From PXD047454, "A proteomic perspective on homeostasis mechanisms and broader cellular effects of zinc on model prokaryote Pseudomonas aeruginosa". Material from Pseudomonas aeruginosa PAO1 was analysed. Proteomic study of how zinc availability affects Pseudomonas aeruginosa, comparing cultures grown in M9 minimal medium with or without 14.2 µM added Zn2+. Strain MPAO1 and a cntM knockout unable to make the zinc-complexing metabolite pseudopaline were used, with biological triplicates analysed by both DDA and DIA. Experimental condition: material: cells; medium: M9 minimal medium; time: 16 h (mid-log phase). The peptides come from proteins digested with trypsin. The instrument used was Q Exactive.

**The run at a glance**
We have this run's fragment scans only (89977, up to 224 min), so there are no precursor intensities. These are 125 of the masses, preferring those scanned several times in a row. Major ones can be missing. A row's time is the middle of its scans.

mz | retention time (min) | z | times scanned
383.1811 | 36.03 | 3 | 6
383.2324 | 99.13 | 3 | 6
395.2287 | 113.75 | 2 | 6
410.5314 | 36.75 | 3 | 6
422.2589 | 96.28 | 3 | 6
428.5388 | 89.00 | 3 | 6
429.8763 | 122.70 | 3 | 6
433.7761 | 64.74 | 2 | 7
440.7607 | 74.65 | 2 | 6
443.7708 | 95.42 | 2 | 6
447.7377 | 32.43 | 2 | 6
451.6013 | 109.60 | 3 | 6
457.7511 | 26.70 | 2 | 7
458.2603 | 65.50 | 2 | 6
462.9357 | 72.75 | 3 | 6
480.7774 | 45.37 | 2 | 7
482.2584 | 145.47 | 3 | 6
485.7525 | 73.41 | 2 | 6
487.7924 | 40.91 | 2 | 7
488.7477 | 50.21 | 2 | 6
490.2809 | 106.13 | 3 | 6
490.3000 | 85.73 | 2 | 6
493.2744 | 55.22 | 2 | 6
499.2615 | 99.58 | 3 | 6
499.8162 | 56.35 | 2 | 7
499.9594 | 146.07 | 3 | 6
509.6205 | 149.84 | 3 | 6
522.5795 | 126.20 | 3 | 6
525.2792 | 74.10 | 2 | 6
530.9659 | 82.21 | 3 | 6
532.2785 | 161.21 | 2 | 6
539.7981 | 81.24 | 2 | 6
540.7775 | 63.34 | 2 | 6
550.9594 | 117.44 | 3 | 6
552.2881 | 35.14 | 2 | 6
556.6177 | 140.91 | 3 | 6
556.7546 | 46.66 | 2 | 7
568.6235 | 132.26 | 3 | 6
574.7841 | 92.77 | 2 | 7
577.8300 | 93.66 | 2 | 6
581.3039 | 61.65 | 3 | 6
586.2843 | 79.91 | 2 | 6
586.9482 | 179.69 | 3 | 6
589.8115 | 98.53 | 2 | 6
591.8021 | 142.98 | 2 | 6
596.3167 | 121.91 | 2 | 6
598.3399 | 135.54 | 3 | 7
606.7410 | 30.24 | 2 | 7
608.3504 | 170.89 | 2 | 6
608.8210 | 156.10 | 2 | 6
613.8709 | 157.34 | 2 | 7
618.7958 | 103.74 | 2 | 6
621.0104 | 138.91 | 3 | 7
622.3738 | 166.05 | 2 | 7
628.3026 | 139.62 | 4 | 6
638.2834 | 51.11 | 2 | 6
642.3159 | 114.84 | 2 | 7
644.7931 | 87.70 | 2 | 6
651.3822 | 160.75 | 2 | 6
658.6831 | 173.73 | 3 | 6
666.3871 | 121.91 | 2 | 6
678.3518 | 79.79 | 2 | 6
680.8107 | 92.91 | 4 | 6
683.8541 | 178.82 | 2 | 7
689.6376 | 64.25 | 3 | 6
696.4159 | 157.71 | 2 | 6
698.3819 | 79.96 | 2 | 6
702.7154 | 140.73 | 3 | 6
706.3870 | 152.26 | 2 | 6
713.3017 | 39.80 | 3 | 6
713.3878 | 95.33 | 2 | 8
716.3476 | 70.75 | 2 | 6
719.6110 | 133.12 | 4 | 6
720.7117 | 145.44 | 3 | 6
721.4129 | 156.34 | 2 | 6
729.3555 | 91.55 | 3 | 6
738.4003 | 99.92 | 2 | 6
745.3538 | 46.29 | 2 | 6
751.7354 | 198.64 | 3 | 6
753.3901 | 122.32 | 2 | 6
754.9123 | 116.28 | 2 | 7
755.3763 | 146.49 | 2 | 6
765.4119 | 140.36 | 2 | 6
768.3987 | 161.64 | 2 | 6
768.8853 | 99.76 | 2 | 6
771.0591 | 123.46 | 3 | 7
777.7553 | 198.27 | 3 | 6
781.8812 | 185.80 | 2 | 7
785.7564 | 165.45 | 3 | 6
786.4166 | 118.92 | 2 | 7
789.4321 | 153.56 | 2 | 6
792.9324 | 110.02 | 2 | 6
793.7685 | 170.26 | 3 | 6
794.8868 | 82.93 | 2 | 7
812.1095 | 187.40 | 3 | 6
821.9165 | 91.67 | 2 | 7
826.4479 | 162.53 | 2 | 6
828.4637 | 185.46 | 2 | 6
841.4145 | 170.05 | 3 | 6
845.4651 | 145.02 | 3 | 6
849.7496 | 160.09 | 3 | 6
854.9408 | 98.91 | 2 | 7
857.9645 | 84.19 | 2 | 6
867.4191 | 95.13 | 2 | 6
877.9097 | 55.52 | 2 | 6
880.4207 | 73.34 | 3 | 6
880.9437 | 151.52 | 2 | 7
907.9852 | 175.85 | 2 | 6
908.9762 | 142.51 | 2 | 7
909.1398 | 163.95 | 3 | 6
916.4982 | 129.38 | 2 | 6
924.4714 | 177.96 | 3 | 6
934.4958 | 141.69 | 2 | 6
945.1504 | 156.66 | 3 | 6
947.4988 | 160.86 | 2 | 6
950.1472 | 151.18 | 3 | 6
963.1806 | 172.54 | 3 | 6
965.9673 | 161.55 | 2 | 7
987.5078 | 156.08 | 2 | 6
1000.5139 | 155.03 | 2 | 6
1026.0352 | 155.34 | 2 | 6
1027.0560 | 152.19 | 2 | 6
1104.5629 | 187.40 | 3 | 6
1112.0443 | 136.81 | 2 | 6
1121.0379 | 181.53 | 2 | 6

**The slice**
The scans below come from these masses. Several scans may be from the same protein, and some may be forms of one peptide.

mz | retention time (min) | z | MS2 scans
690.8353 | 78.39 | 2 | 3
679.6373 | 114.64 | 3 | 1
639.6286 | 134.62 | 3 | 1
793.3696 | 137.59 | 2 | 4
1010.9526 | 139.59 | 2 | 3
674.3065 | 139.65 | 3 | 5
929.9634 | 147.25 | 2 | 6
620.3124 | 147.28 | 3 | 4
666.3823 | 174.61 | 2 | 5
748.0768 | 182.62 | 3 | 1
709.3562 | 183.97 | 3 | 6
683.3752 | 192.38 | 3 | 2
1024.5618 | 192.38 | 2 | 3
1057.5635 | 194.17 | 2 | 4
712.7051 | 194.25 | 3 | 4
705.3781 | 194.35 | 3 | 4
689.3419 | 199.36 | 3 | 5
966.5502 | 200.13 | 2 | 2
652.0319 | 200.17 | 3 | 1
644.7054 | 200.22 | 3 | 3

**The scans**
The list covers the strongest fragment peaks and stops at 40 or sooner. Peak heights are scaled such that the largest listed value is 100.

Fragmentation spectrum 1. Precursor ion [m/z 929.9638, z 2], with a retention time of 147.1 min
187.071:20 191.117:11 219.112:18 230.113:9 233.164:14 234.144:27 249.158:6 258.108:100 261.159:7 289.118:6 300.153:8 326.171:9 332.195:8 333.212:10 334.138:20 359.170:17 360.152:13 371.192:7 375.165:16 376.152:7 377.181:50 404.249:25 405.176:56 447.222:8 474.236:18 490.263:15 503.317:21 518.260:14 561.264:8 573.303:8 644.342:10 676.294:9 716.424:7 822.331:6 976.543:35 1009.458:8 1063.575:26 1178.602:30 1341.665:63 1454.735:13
What each peak is:
234.144: y2 +SK
333.212: y3 +V
404.249: y4 +A
503.317: y5 +V
716.424: y7 +NV
976.543: y9 +PY
1063.575: y10 +S
1178.602: y11 +D
1341.665: y12 +Y
1454.735: y13 +I
187.071: b2 +AD
258.108: b3 +A
405.176: b4 +F
518.260: b5 +I
230.113: a3
377.181: a4
490.263: a5
191.117: AF-CO internal
219.112: AF internal
233.164: FI-CO internal
261.159: FI internal
332.195: AFI internal
334.138: DAF internal
375.165: PYN internal
447.222: DAFI internal
474.236: PYNV internal
573.303: PYNVV internal
644.342: PYNVVA internal
Rank 1: ADAFIYDSPYNVVAVSK
Confidence in the match: near certain
From: Probable binding protein component of ABC transporter (PA5076, Q9HUA7)

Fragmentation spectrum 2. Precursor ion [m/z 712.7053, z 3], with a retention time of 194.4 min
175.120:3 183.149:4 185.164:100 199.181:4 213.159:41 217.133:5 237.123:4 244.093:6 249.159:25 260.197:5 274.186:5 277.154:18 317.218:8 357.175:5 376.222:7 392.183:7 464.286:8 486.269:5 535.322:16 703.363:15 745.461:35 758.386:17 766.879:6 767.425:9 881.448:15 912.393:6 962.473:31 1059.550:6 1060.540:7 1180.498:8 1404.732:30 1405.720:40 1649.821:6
What each peak is:
260.197: y2 +LK
317.218: y3 +G
464.286: y4 +F
535.322: y5 +A
745.461: y7 +PL
1059.550: y9 +YE(na)
1404.732: y12 +PFT
766.879: y13²⁺ +Q
962.473: y16²⁺ +YLD
213.159: b2 +LV
376.222: b3 +Y
758.386: y13-NH3²⁺
1060.540: b9-NH3
185.164: a2
244.093: DQ internal
249.159: YL-CO internal
277.154: YL internal
357.175: LDQ internal
392.183: YLD internal
486.269: PLAFG internal
Rank 1: LVYLDQPFTYEPLAFGLK + a sodium ion in place of a proton (+21.982 Da) (site open)
Confidence in the match: very likely
From: Probable binding protein component of ABC transporter (PA5076, Q9HUA7)

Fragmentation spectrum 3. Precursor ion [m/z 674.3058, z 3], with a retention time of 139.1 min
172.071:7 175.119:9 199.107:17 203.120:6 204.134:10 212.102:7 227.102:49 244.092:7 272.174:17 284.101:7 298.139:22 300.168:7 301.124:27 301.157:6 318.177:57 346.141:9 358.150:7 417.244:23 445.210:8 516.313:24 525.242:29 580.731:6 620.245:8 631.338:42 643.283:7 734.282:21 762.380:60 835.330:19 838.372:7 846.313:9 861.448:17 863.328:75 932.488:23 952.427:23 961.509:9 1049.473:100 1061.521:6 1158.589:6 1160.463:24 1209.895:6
What each peak is:
204.134: y2 +GK
318.177: y3 +N
417.244: y4 +V
516.313: y5 +V
631.338: y6 +D
762.380: y7 +M
861.448: y8 +V
932.488: y9 +A
1061.521: y10 +E
1158.589: y11 +P
358.150: b3 +YHG
620.245: b5 +FD
734.282: b6 +N
863.328: b7 +E
1160.463: b10 +PEA
580.731: b10²⁺
300.168: y3-H2O
835.330: a7
172.071: NG internal
199.107: EP-CO internal
227.102: EP internal
244.092: NE internal
298.139: PEA internal
346.141: VMD internal
445.210: VMDV internal
Rank 1: YHGFDNEPEAVMDVVNGK
Confidence in the match: near certain
From: Probable binding protein component of ABC transporter (PA5076, Q9HUA7)

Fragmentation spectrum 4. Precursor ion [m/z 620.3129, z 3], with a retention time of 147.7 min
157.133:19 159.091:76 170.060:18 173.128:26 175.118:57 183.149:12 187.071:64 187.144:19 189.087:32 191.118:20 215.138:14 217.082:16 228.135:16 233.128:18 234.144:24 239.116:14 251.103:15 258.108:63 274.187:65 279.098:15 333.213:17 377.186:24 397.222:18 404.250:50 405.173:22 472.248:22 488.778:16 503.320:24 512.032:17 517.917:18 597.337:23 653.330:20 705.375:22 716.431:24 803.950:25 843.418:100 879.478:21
Same neutral mass as scan 1, at another charge. Shared peaks include scan 1's b2, b3, b4, y2, y3, y4, y5 and y7.
What each peak is:
234.144: y2 +SK
333.213: y3 +V
404.250: y4 +A
503.320: y5 +V
716.431: y7 +NV
488.778: y9²⁺ +PY
187.071: b2 +AD
258.108: b3 +A
405.173: b4 +F
Rank 1: ADAFIYDSPYNVVAVSK
Confidence in the match: near certain
From: Probable binding protein component of ABC transporter (PA5076, Q9HUA7)

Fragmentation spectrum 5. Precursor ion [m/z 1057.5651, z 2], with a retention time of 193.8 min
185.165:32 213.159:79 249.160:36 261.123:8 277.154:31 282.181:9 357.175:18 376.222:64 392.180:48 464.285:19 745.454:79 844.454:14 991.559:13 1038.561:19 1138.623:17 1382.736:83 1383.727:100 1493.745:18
Compared with scan 2, the neutral mass is about 21.98 Da lighter. Shared peaks include that scan's b2, b3, y4 and y7. Shifted by that mass: that scan's y12 to 1382.736.
What each peak is:
464.285: y4
745.454: y7 +PLA
1138.623: y10 +TYE
1382.736: y12 +PF
213.159: b2 +LV
376.222: b3 +Y
1493.745: y13-NH3
185.165: a2
249.160: YL-CO internal
277.154: YL internal
282.181: PLA internal
357.175: LDQ internal
392.180: YLD internal
Rank 1: LVYLDQPFTYEPLAFGLK
Confidence in the match: very likely
From: Probable binding protein component of ABC transporter (PA5076, Q9HUA7)

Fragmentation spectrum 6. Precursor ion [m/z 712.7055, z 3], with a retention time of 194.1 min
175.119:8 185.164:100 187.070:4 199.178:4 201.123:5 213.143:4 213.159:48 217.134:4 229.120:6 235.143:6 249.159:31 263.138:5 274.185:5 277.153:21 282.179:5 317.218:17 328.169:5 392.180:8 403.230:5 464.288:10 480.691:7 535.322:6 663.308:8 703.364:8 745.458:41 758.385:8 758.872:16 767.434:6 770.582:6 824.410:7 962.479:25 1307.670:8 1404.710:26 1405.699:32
What each peak is:
317.218: y3 +GLK
464.288: y4 +F
535.322: y5 +A
745.458: y7 +PL
1307.670: y11
1404.710: y12 +P
824.410: y14²⁺ +DQ
962.479: y16²⁺ +YL
213.159: b2 +LV
758.385: y13-NH3²⁺
185.164: a2
201.123: LD-CO internal
229.120: LD internal
235.143: VY-CO internal
249.159: YL-CO internal
263.138: VY internal
277.153: YL internal
282.179: PLA internal
392.180: YLD internal
Rank 1: LVYLDQPFTYEPLAFGLK, carrying a sodium ion in place of a proton (+21.982 Da) at an undetermined site
Confidence in the match: toss-up
From: Probable binding protein component of ABC transporter (PA5076, Q9HUA7), if the peptide is right

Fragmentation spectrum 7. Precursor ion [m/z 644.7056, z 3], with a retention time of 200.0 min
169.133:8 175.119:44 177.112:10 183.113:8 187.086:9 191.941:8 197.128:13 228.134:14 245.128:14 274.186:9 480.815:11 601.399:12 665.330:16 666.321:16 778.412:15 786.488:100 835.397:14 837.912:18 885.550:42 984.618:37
What each peak is:
175.119: y1 +R
274.186: y2 +V
601.399: y5 +TLL
786.488: y7 +GQ
885.550: y8 +V
984.618: y9 +V
228.134: b2 +LN
835.397: b7
245.128: PF internal
Rank 1: LNFSEPFIVVGQTLLVR
Confidence in the match: near certain
From: Probable binding protein component of ABC transporter (PA5076, Q9HUA7)

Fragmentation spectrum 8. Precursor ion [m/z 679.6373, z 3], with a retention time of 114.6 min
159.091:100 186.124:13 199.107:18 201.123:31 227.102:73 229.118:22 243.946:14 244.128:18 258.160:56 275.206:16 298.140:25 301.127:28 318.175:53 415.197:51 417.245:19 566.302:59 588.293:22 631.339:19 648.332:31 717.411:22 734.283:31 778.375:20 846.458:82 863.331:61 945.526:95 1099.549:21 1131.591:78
Compared with scan 3, this peptide measures about 15.99 Da heavier. Recurring here: scan 3's b6, b7, y3, y4 and y6. Moved by the same mass: that scan's y7 to 778.375.
What each peak is:
318.175: y3 +NGK
417.245: y4 +V
631.339: y6 +DV
778.375: y7 +M(ox)
301.127: b2 +YH
734.283: b6
863.331: b7 +E
186.124: y2-H2O
298.140: PEA internal
Rank 1: YHGFDNEPEAVM(ox)DVVNGK
Confidence in the match: very likely
From: Probable binding protein component of ABC transporter (PA5076, Q9HUA7)
Looks chimeric with: VEWVEVDLDKK (2+), giving b2 229.118, y2 275.206, b3 415.197, y6 717.411, y7 846.458, y8 945.526

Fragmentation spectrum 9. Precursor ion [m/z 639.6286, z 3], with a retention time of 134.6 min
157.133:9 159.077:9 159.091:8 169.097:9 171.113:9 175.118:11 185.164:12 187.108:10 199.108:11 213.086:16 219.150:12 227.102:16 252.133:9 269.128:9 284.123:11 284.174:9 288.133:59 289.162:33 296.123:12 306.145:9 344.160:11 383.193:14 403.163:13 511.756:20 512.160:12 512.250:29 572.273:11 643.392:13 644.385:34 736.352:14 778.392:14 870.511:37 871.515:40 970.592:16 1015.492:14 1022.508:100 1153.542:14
What each peak is:
175.118: y1 +R
778.392: y6
1022.508: y8 +PF
511.756: y8²⁺
1153.542: y9 +M
288.133: b3 +VGM
403.163: b4 +D
Rank 1: VGMDPTYMPFEMTNKR
Confidence in the match: very likely
From: Probable binding protein component of ABC transporter (PA5076, Q9HUA7)

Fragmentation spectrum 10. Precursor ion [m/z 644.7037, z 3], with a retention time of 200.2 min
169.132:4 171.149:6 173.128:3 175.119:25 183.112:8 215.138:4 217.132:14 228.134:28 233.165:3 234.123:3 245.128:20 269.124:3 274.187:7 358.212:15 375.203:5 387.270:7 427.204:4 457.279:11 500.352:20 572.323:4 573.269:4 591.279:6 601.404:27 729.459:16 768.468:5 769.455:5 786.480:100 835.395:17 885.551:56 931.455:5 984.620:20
Same precursor as scan 7 and at about the same time. Recurring here: scan 7's b2, b7, y1, y2, y5, y7, y8 and y9.
What each peak is:
175.119: y1 +R
274.187: y2 +V
387.270: y3 +L
500.352: y4 +L
601.404: y5 +T
729.459: y6 +Q
786.480: y7 +G
885.551: y8 +V
984.620: y9 +V
228.134: b2 +LN
375.203: b3 +F
591.279: b5 +SE
835.395: b7 +PF
768.468: y7-H2O
769.455: y7-NH3
573.269: b5-H2O
931.455: b8-NH3
215.138: TL internal
217.132: PF-CO internal
245.128: PF internal
358.212: PFI internal
457.279: PFIV internal
Rank 1: LNFSEPFIVVGQTLLVR
Confidence in the match: near certain
From: Probable binding protein component of ABC transporter (PA5076, Q9HUA7)

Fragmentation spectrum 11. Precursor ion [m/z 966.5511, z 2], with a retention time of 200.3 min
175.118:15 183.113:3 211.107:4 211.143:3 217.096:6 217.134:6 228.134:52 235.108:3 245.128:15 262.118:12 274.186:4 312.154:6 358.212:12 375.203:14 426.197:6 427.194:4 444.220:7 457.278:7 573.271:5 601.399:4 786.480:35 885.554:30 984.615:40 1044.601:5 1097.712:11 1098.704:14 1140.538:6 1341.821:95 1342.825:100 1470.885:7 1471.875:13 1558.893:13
The same neutral mass as scan 10, in a different charge state and at about the same time. Shared peaks include scan 10's b2, b3, y1, y2, y5, y7, y8 and y9.
What each peak is:
175.118: y1 +R
274.186: y2 +V
601.399: y5 +TLL
786.480: y7 +GQ
885.554: y8 +V
984.615: y9 +V
1097.712: y10 +I
1341.821: y12 +PF
1470.885: y13 +E
228.134: b2 +LN
375.203: b3 +F
211.107: b2-NH3
444.220: b4-H2O
573.271: b5-H2O
217.096: FS-H2O internal
217.134: PF-CO internal
235.108: FS internal
245.128: PF internal
262.118: NF internal
358.212: PFI internal
457.278: PFIV internal
1342.825: y12 iso1
Rank 1: LNFSEPFIVVGQTLLVR
Confidence in the match: near certain
From: Probable binding protein component of ABC transporter (PA5076, Q9HUA7)

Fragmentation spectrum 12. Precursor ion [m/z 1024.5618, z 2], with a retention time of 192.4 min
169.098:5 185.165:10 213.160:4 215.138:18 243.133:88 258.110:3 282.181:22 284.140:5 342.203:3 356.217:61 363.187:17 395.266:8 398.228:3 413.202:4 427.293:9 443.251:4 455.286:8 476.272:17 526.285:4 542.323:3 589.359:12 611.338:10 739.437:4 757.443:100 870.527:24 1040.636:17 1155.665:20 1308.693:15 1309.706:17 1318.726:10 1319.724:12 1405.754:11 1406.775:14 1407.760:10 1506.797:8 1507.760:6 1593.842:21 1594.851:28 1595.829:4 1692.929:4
What each peak is:
363.187: y3 +TDK
476.272: y4 +L
589.359: y5 +L
757.443: y7 +PA
870.527: y8 +I
1040.636: y10 +GI
1155.665: y11 +D
1318.726: y12 +Y
1405.754: y13 +S
1506.797: y14 +T
1593.842: y15 +S
1692.929: y16 +V
243.133: b2 +LE
356.217: b3 +L
455.286: b4 +V
542.323: b5 +S
739.437: y7-H2O
215.138: a2
427.293: a4
169.098: PA internal
185.165: LV-CO internal
213.160: LV internal
282.181: IPA internal
342.203: ELV internal
395.266: IIPA internal
443.251: LLTD internal
611.338: PALLTD internal
1319.724: y12 iso1
1594.851: y15 iso1
Rank 1: LELVSTSYDGIIPALLTDK
Confidence in the match: near certain
From: Probable binding protein component of ABC transporter (PA5076, Q9HUA7)

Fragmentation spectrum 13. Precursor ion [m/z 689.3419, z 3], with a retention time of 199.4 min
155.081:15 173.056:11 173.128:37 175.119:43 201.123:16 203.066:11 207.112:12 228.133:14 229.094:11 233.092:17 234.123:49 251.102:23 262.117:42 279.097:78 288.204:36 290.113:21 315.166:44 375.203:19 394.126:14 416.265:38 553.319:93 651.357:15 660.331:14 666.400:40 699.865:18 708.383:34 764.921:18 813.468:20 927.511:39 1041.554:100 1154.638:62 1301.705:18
What each peak is:
175.119: y1 +R
288.204: y2 +I
416.265: y3 +Q
553.319: y4 +H
666.400: y5 +L
813.468: y6 +F
927.511: y7 +N
1041.554: y8 +N
1154.638: y9 +I
1301.705: y10 +F
651.357: y10²⁺
708.383: y11²⁺ +N
764.921: y12²⁺ +I
173.056: b2 +GD
699.865: y11-NH3²⁺
173.128: SI-CO internal
201.123: SI internal
203.066: DS internal
228.133: IN internal
229.094: NN internal
234.123: NF-CO internal
251.102: DY-CO internal
262.117: NF internal
279.097: DY internal
315.166: SIN internal
375.203: INF internal
394.126: DYD internal
Rank 1: GDYDSINFINNFLHQIR
Confidence in the match: near certain
From: Probable binding protein component of ABC transporter (PA5076, Q9HUA7)

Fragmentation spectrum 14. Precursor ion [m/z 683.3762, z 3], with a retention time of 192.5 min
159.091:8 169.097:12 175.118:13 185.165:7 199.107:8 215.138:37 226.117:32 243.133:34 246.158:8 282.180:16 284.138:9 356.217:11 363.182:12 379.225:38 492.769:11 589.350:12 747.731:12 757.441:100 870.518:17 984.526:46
The same neutral mass as scan 12, at another charge and at about the same time. Shared peaks include scan 12's b2, b3, y3, y5, y7 and y8.
What each peak is:
363.182: y3 +TDK
589.350: y5 +LL
757.441: y7 +PA
379.225: y7²⁺
870.518: y8 +I
243.133: b2 +LE
356.217: b3 +L
215.138: a2
169.097: PA internal
282.180: IPA internal
Rank 1: LELVSTSYDGIIPALLTDK
Confidence in the match: very likely
From: Probable binding protein component of ABC transporter (PA5076, Q9HUA7)

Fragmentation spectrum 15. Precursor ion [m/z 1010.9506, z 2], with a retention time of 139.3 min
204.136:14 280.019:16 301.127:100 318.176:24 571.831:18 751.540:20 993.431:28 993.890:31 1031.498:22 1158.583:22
Same neutral mass as scan 3, in a different charge state and at about the same time. Recurring here: scan 3's y2, y3 and y11.
What each peak is:
204.136: y2 +GK
318.176: y3 +N
1158.583: y11
301.127: b2 +YH
Rank 1: YHGFDNEPEAVMDVVNGK
Confidence in the match: toss-up
From: Probable binding protein component of ABC transporter (PA5076, Q9HUA7), if the peptide is right

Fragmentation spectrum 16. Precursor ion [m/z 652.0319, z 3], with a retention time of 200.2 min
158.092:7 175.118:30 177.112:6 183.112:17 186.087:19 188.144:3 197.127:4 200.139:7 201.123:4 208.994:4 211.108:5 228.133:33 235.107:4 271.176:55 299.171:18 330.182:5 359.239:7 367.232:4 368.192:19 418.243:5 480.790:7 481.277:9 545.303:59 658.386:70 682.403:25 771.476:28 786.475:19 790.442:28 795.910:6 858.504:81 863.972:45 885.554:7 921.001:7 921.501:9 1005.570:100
What each peak is:
175.118: y1 +R
786.475: y7
885.554: y8 +V
790.442: y14²⁺
863.972: y15²⁺ +F
921.001: y16²⁺ +N
228.133: b2 +LN
158.092: y1-NH3
211.108: b2-NH3
200.139: a2
921.501: y16²⁺ iso1
Rank 1: LNFSEPFIVVGQTLLVR, carrying a sodium ion in place of a proton (+21.982 Da) at an undetermined site
Confidence in the match: toss-up
From: Probable binding protein component of ABC transporter (PA5076, Q9HUA7), if the peptide is right

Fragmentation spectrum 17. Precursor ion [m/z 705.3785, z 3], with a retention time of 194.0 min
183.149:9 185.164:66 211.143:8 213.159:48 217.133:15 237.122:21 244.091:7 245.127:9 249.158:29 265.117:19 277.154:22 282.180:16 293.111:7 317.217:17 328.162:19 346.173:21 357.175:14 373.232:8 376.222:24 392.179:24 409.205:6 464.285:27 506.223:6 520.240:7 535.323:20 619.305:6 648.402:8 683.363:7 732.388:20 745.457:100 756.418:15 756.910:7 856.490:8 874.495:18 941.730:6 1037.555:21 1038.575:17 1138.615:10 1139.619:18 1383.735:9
The same neutral mass as scan 5, at another charge and at about the same time. Shared peaks include that scan's b2, b3, y4, y7 and y10.
What each peak is:
317.217: y3 +GLK
464.285: y4 +F
535.323: y5 +A
648.402: y6 +L
745.457: y7 +P
373.232: y7²⁺
874.495: y8 +E
1037.555: y9 +Y
1138.615: y10 +T
213.159: b2 +LV
376.222: b3 +Y
732.388: b6 +LDQ
856.490: y8-H2O
185.164: a2
183.149: PL-CO internal
211.143: PL internal
217.133: PF-CO internal
237.122: TY-CO internal
244.091: DQ internal
245.127: PF internal
249.158: YL-CO internal
265.117: TY internal
277.154: YL internal
282.180: PLA internal
293.111: YE internal
328.162: PFT-H2O internal
346.173: PFT internal
357.175: LDQ internal
392.179: YLD internal
520.240: YLDQ internal
Rank 1: LVYLDQPFTYEPLAFGLK
Confidence in the match: near certain
From: Probable binding protein component of ABC transporter (PA5076, Q9HUA7)

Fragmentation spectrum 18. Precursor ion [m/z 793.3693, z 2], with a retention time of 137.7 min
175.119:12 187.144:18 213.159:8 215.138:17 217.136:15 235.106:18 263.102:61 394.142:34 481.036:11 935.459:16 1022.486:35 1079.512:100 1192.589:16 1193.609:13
What each peak is:
175.119: y1 +R
935.459: y8
1022.486: y9 +S
1079.512: y10 +G
1192.589: y11 +I
263.102: b2 +FD
394.142: b3 +M
235.106: a2
187.144: TL-CO internal
215.138: TL internal
Rank 1: FDMIGSGMTLTQER
Confidence in the match: very likely
From: Probable binding protein component of ABC transporter (PA5076, Q9HUA7)

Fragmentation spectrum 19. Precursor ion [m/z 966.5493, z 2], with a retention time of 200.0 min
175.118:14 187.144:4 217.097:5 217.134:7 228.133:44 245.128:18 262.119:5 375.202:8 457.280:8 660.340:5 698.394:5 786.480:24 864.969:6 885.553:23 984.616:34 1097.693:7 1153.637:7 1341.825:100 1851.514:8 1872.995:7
The same precursor as scan 11 and at about the same time. Shared peaks include that scan's b2, b3, y1, y7, y8, y9, y10 and y12.
What each peak is:
175.118: y1 +R
786.480: y7
885.553: y8 +V
984.616: y9 +V
1097.693: y10 +I
1341.825: y12 +PF
228.133: b2 +LN
375.202: b3 +F
217.134: PF-CO internal
245.128: PF internal
262.119: NF internal
457.280: PFIV internal
Rank 1: LNFSEPFIVVGQTLLVR
Confidence in the match: near certain
From: Probable binding protein component of ABC transporter (PA5076, Q9HUA7)

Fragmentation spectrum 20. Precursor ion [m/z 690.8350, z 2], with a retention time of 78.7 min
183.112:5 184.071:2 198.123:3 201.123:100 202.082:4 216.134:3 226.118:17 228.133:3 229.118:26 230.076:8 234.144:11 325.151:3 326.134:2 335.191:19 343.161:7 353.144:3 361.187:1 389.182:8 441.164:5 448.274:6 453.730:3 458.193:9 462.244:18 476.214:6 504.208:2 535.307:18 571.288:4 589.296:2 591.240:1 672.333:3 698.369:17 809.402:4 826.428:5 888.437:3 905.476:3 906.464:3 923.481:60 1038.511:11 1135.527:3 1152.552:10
What each peak is:
234.144: y2 +SK
335.191: y3 +T
448.274: y4 +I
535.307: y5 +S
698.369: y6 +Y
826.428: y7 +Q
923.481: y8 +P
462.244: y8²⁺
1038.511: y9 +D
1152.552: y10 +N
229.118: b2 +DL
343.161: b3 +N
216.134: y2-H2O
809.402: y7-NH3
905.476: y8-H2O
453.730: y8-NH3²⁺
1135.527: y10-NH3
325.151: b3-H2O
326.134: b3-NH3
441.164: b4-NH3
201.123: a2
198.123: PQ-CO internal
202.082: ND-CO internal
226.118: PQ internal
228.133: LN internal
230.076: ND internal
389.182: PQY internal
476.214: PQYS internal
504.208: DPQY internal
589.296: PQYSI internal
Rank 1: DLNDPQYSITSK
Confidence in the match: near certain
From: Probable binding protein component of ABC transporter (PA5076, Q9HUA7)

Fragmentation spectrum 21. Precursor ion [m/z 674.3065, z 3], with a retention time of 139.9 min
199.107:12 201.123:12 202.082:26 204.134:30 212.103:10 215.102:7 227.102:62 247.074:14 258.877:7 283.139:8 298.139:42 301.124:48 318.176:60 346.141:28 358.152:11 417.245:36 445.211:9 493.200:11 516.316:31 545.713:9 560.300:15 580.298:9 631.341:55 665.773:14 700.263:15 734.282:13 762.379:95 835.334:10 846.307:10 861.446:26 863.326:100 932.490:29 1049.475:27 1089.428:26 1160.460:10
Same precursor as scan 3. Recurring here: scan 3's y2, y3, y4, y5, y6, y7, y8 and y9.
What each peak is:
204.134: y2 +GK
318.176: y3 +N
417.245: y4 +V
516.316: y5 +V
631.341: y6 +D
762.379: y7 +M
861.446: y8 +V
932.490: y9 +A
301.124: b2 +YH
358.152: b3 +G
734.282: b6 +FDN
863.326: b7 +E
1089.428: b9 +PE
1160.460: b10 +A
846.307: b7-NH3
835.334: a7
199.107: EP-CO internal
215.102: DV internal
227.102: EP internal
247.074: MD internal
298.139: PEA internal
346.141: VMD internal
445.211: VMDV internal
Rank 1: YHGFDNEPEAVMDVVNGK
Confidence in the match: near certain
From: Probable binding protein component of ABC transporter (PA5076, Q9HUA7)

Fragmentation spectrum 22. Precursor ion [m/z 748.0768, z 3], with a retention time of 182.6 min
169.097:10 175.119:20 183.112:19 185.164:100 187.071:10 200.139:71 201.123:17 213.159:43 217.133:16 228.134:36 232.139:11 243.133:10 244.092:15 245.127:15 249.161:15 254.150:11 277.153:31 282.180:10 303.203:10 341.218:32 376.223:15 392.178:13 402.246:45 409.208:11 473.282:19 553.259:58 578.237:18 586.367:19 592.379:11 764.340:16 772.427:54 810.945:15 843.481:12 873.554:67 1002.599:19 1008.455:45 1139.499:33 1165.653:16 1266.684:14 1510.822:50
Relative to scan 5, this peptide measures about 128.09 Da heavier. Shared peaks include that scan's b2 and b3. Moved by the same mass: that scan's y4 to 592.379 (y5 here), y7 to 873.554 (y8 here), y12 to 1510.822 (y13 here).
What each peak is:
592.379: y5
873.554: y8 +PLA
1002.599: y9 +E
1165.653: y10 +Y
1510.822: y13 +PFT
213.159: b2 +LV
376.223: b3 +Y
810.945: y14-H2O²⁺
185.164: a2
282.180: PLA internal
392.178: YLD internal
Rank 1: LVYLDQPFTYEPLAFGLKK
Confidence in the match: very likely
From: Probable binding protein component of ABC transporter (PA5076, Q9HUA7)

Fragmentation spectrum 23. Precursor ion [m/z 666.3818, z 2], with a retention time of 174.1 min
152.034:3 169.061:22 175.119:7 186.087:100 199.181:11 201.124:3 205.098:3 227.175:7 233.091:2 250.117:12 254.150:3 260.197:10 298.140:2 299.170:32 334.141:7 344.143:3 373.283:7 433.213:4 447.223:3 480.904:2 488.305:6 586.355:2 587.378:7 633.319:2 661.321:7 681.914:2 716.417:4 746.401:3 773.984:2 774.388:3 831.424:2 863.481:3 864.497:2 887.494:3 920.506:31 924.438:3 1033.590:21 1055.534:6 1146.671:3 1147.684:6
What each peak is:
260.197: y2 +LK
373.283: y3 +L
488.305: y4 +D
587.378: y5 +V
716.417: y6 +E
863.481: y7 +F
920.506: y8 +G
1033.590: y9 +I
1146.671: y10 +I
186.087: b2 +GQ
299.170: b3 +I
169.061: b2-NH3
1055.534: b10-NH3
199.181: II-CO internal
205.098: GF internal
227.175: II internal
334.141: GFE internal
344.143: EVD internal
447.223: IGFE internal
Rank 1: GQIIGFEVDLLK
Confidence in the match: near certain
From: Probable binding protein component of ABC transporter (PA5076, Q9HUA7)

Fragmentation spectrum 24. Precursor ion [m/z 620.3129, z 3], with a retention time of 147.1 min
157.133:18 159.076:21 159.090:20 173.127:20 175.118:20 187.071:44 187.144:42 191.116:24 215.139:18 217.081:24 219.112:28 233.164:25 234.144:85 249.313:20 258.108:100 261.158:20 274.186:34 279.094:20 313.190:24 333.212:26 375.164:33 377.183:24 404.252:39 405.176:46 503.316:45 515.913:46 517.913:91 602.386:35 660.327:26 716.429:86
Same precursor as scan 4. Recurring here: that scan's b2, b3, b4, y2, y3, y4, y5 and y7.
What each peak is:
234.144: y2 +SK
333.212: y3 +V
404.252: y4 +A
503.316: y5 +V
602.386: y6 +V
716.429: y7 +N
187.071: b2 +AD
258.108: b3 +A
405.176: b4 +F
159.076: a2
377.183: a4
191.116: AF-CO internal
219.112: AF internal
233.164: FI-CO internal
261.158: FI internal
279.094: YD internal
375.164: PYN internal
Rank 1: ADAFIYDSPYNVVAVSK
Confidence in the match: near certain
From: Probable binding protein component of ABC transporter (PA5076, Q9HUA7)

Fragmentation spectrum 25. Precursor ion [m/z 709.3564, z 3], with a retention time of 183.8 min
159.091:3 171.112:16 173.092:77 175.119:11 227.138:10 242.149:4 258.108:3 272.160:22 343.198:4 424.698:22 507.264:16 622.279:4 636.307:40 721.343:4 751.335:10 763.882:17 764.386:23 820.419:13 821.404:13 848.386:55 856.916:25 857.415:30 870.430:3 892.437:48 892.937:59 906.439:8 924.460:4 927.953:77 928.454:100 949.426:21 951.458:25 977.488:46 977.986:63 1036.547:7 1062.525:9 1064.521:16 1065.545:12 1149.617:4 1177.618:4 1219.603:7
What each peak is: nothing assigned
Rank 1: no peptide assigned

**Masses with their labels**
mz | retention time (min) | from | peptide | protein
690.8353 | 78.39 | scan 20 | DLNDPQYSITSK | Probable binding protein component of ABC transporter (Q9HUA7)
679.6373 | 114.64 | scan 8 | YHGFDNEPEAVM(ox)DVVNGK | Probable binding protein component of ABC transporter (Q9HUA7)
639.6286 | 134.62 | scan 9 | VGMDPTYMPFEMTNKR | Probable binding protein component of ABC transporter (Q9HUA7)
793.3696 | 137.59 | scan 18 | FDMIGSGMTLTQER | Probable binding protein component of ABC transporter (Q9HUA7)
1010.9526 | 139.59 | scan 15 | YHGFDNEPEAVMDVVNGK (uncertain) | Probable binding protein component of ABC transporter (Q9HUA7), if the peptide is right
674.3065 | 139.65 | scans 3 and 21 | YHGFDNEPEAVMDVVNGK | Probable binding protein component of ABC transporter (Q9HUA7)
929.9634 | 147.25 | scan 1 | ADAFIYDSPYNVVAVSK | Probable binding protein component of ABC transporter (Q9HUA7)
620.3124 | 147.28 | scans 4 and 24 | ADAFIYDSPYNVVAVSK | Probable binding protein component of ABC transporter (Q9HUA7)
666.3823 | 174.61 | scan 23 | GQIIGFEVDLLK | Probable binding protein component of ABC transporter (Q9HUA7)
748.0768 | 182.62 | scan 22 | LVYLDQPFTYEPLAFGLKK | Probable binding protein component of ABC transporter (Q9HUA7)
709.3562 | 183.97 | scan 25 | unknown | -
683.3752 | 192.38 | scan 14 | LELVSTSYDGIIPALLTDK | Probable binding protein component of ABC transporter (Q9HUA7)
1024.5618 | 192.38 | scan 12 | LELVSTSYDGIIPALLTDK | Probable binding protein component of ABC transporter (Q9HUA7)
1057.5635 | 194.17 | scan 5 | LVYLDQPFTYEPLAFGLK | Probable binding protein component of ABC transporter (Q9HUA7)
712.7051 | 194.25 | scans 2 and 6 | LVYLDQPFTYEPLAFGLK, carrying a sodium ion in place of a proton (+21.982 Da) at an undetermined site | Probable binding protein component of ABC transporter (Q9HUA7)
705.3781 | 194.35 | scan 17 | LVYLDQPFTYEPLAFGLK | Probable binding protein component of ABC transporter (Q9HUA7)
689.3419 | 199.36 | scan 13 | GDYDSINFINNFLHQIR | Probable binding protein component of ABC transporter (Q9HUA7)
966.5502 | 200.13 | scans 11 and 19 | LNFSEPFIVVGQTLLVR | Probable binding protein component of ABC transporter (Q9HUA7)
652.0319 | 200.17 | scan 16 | LNFSEPFIVVGQTLLVR and a sodium ion in place of a proton (+21.982 Da), position not fixed by the fragments (only a guess) | Probable binding protein component of ABC transporter (Q9HUA7), if the peptide is right
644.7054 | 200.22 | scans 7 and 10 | LNFSEPFIVVGQTLLVR | Probable binding protein component of ABC transporter (Q9HUA7)

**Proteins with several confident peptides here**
- Scans 1, 2, 3, 4, 5, 7, 8, 9, 10, 11, 12, 13, 14, 17, 18, 19, 20, 21, 22, 23 and 24: 11 peptides of Probable binding protein component of ABC transporter (PA5076, Q9HUA7). These scans cover residues 38-65, 75-107, 111-127, 139-150, 168-202 and 208-243 of its 266 residues. Scans 6, 15 and 16 may belong here too.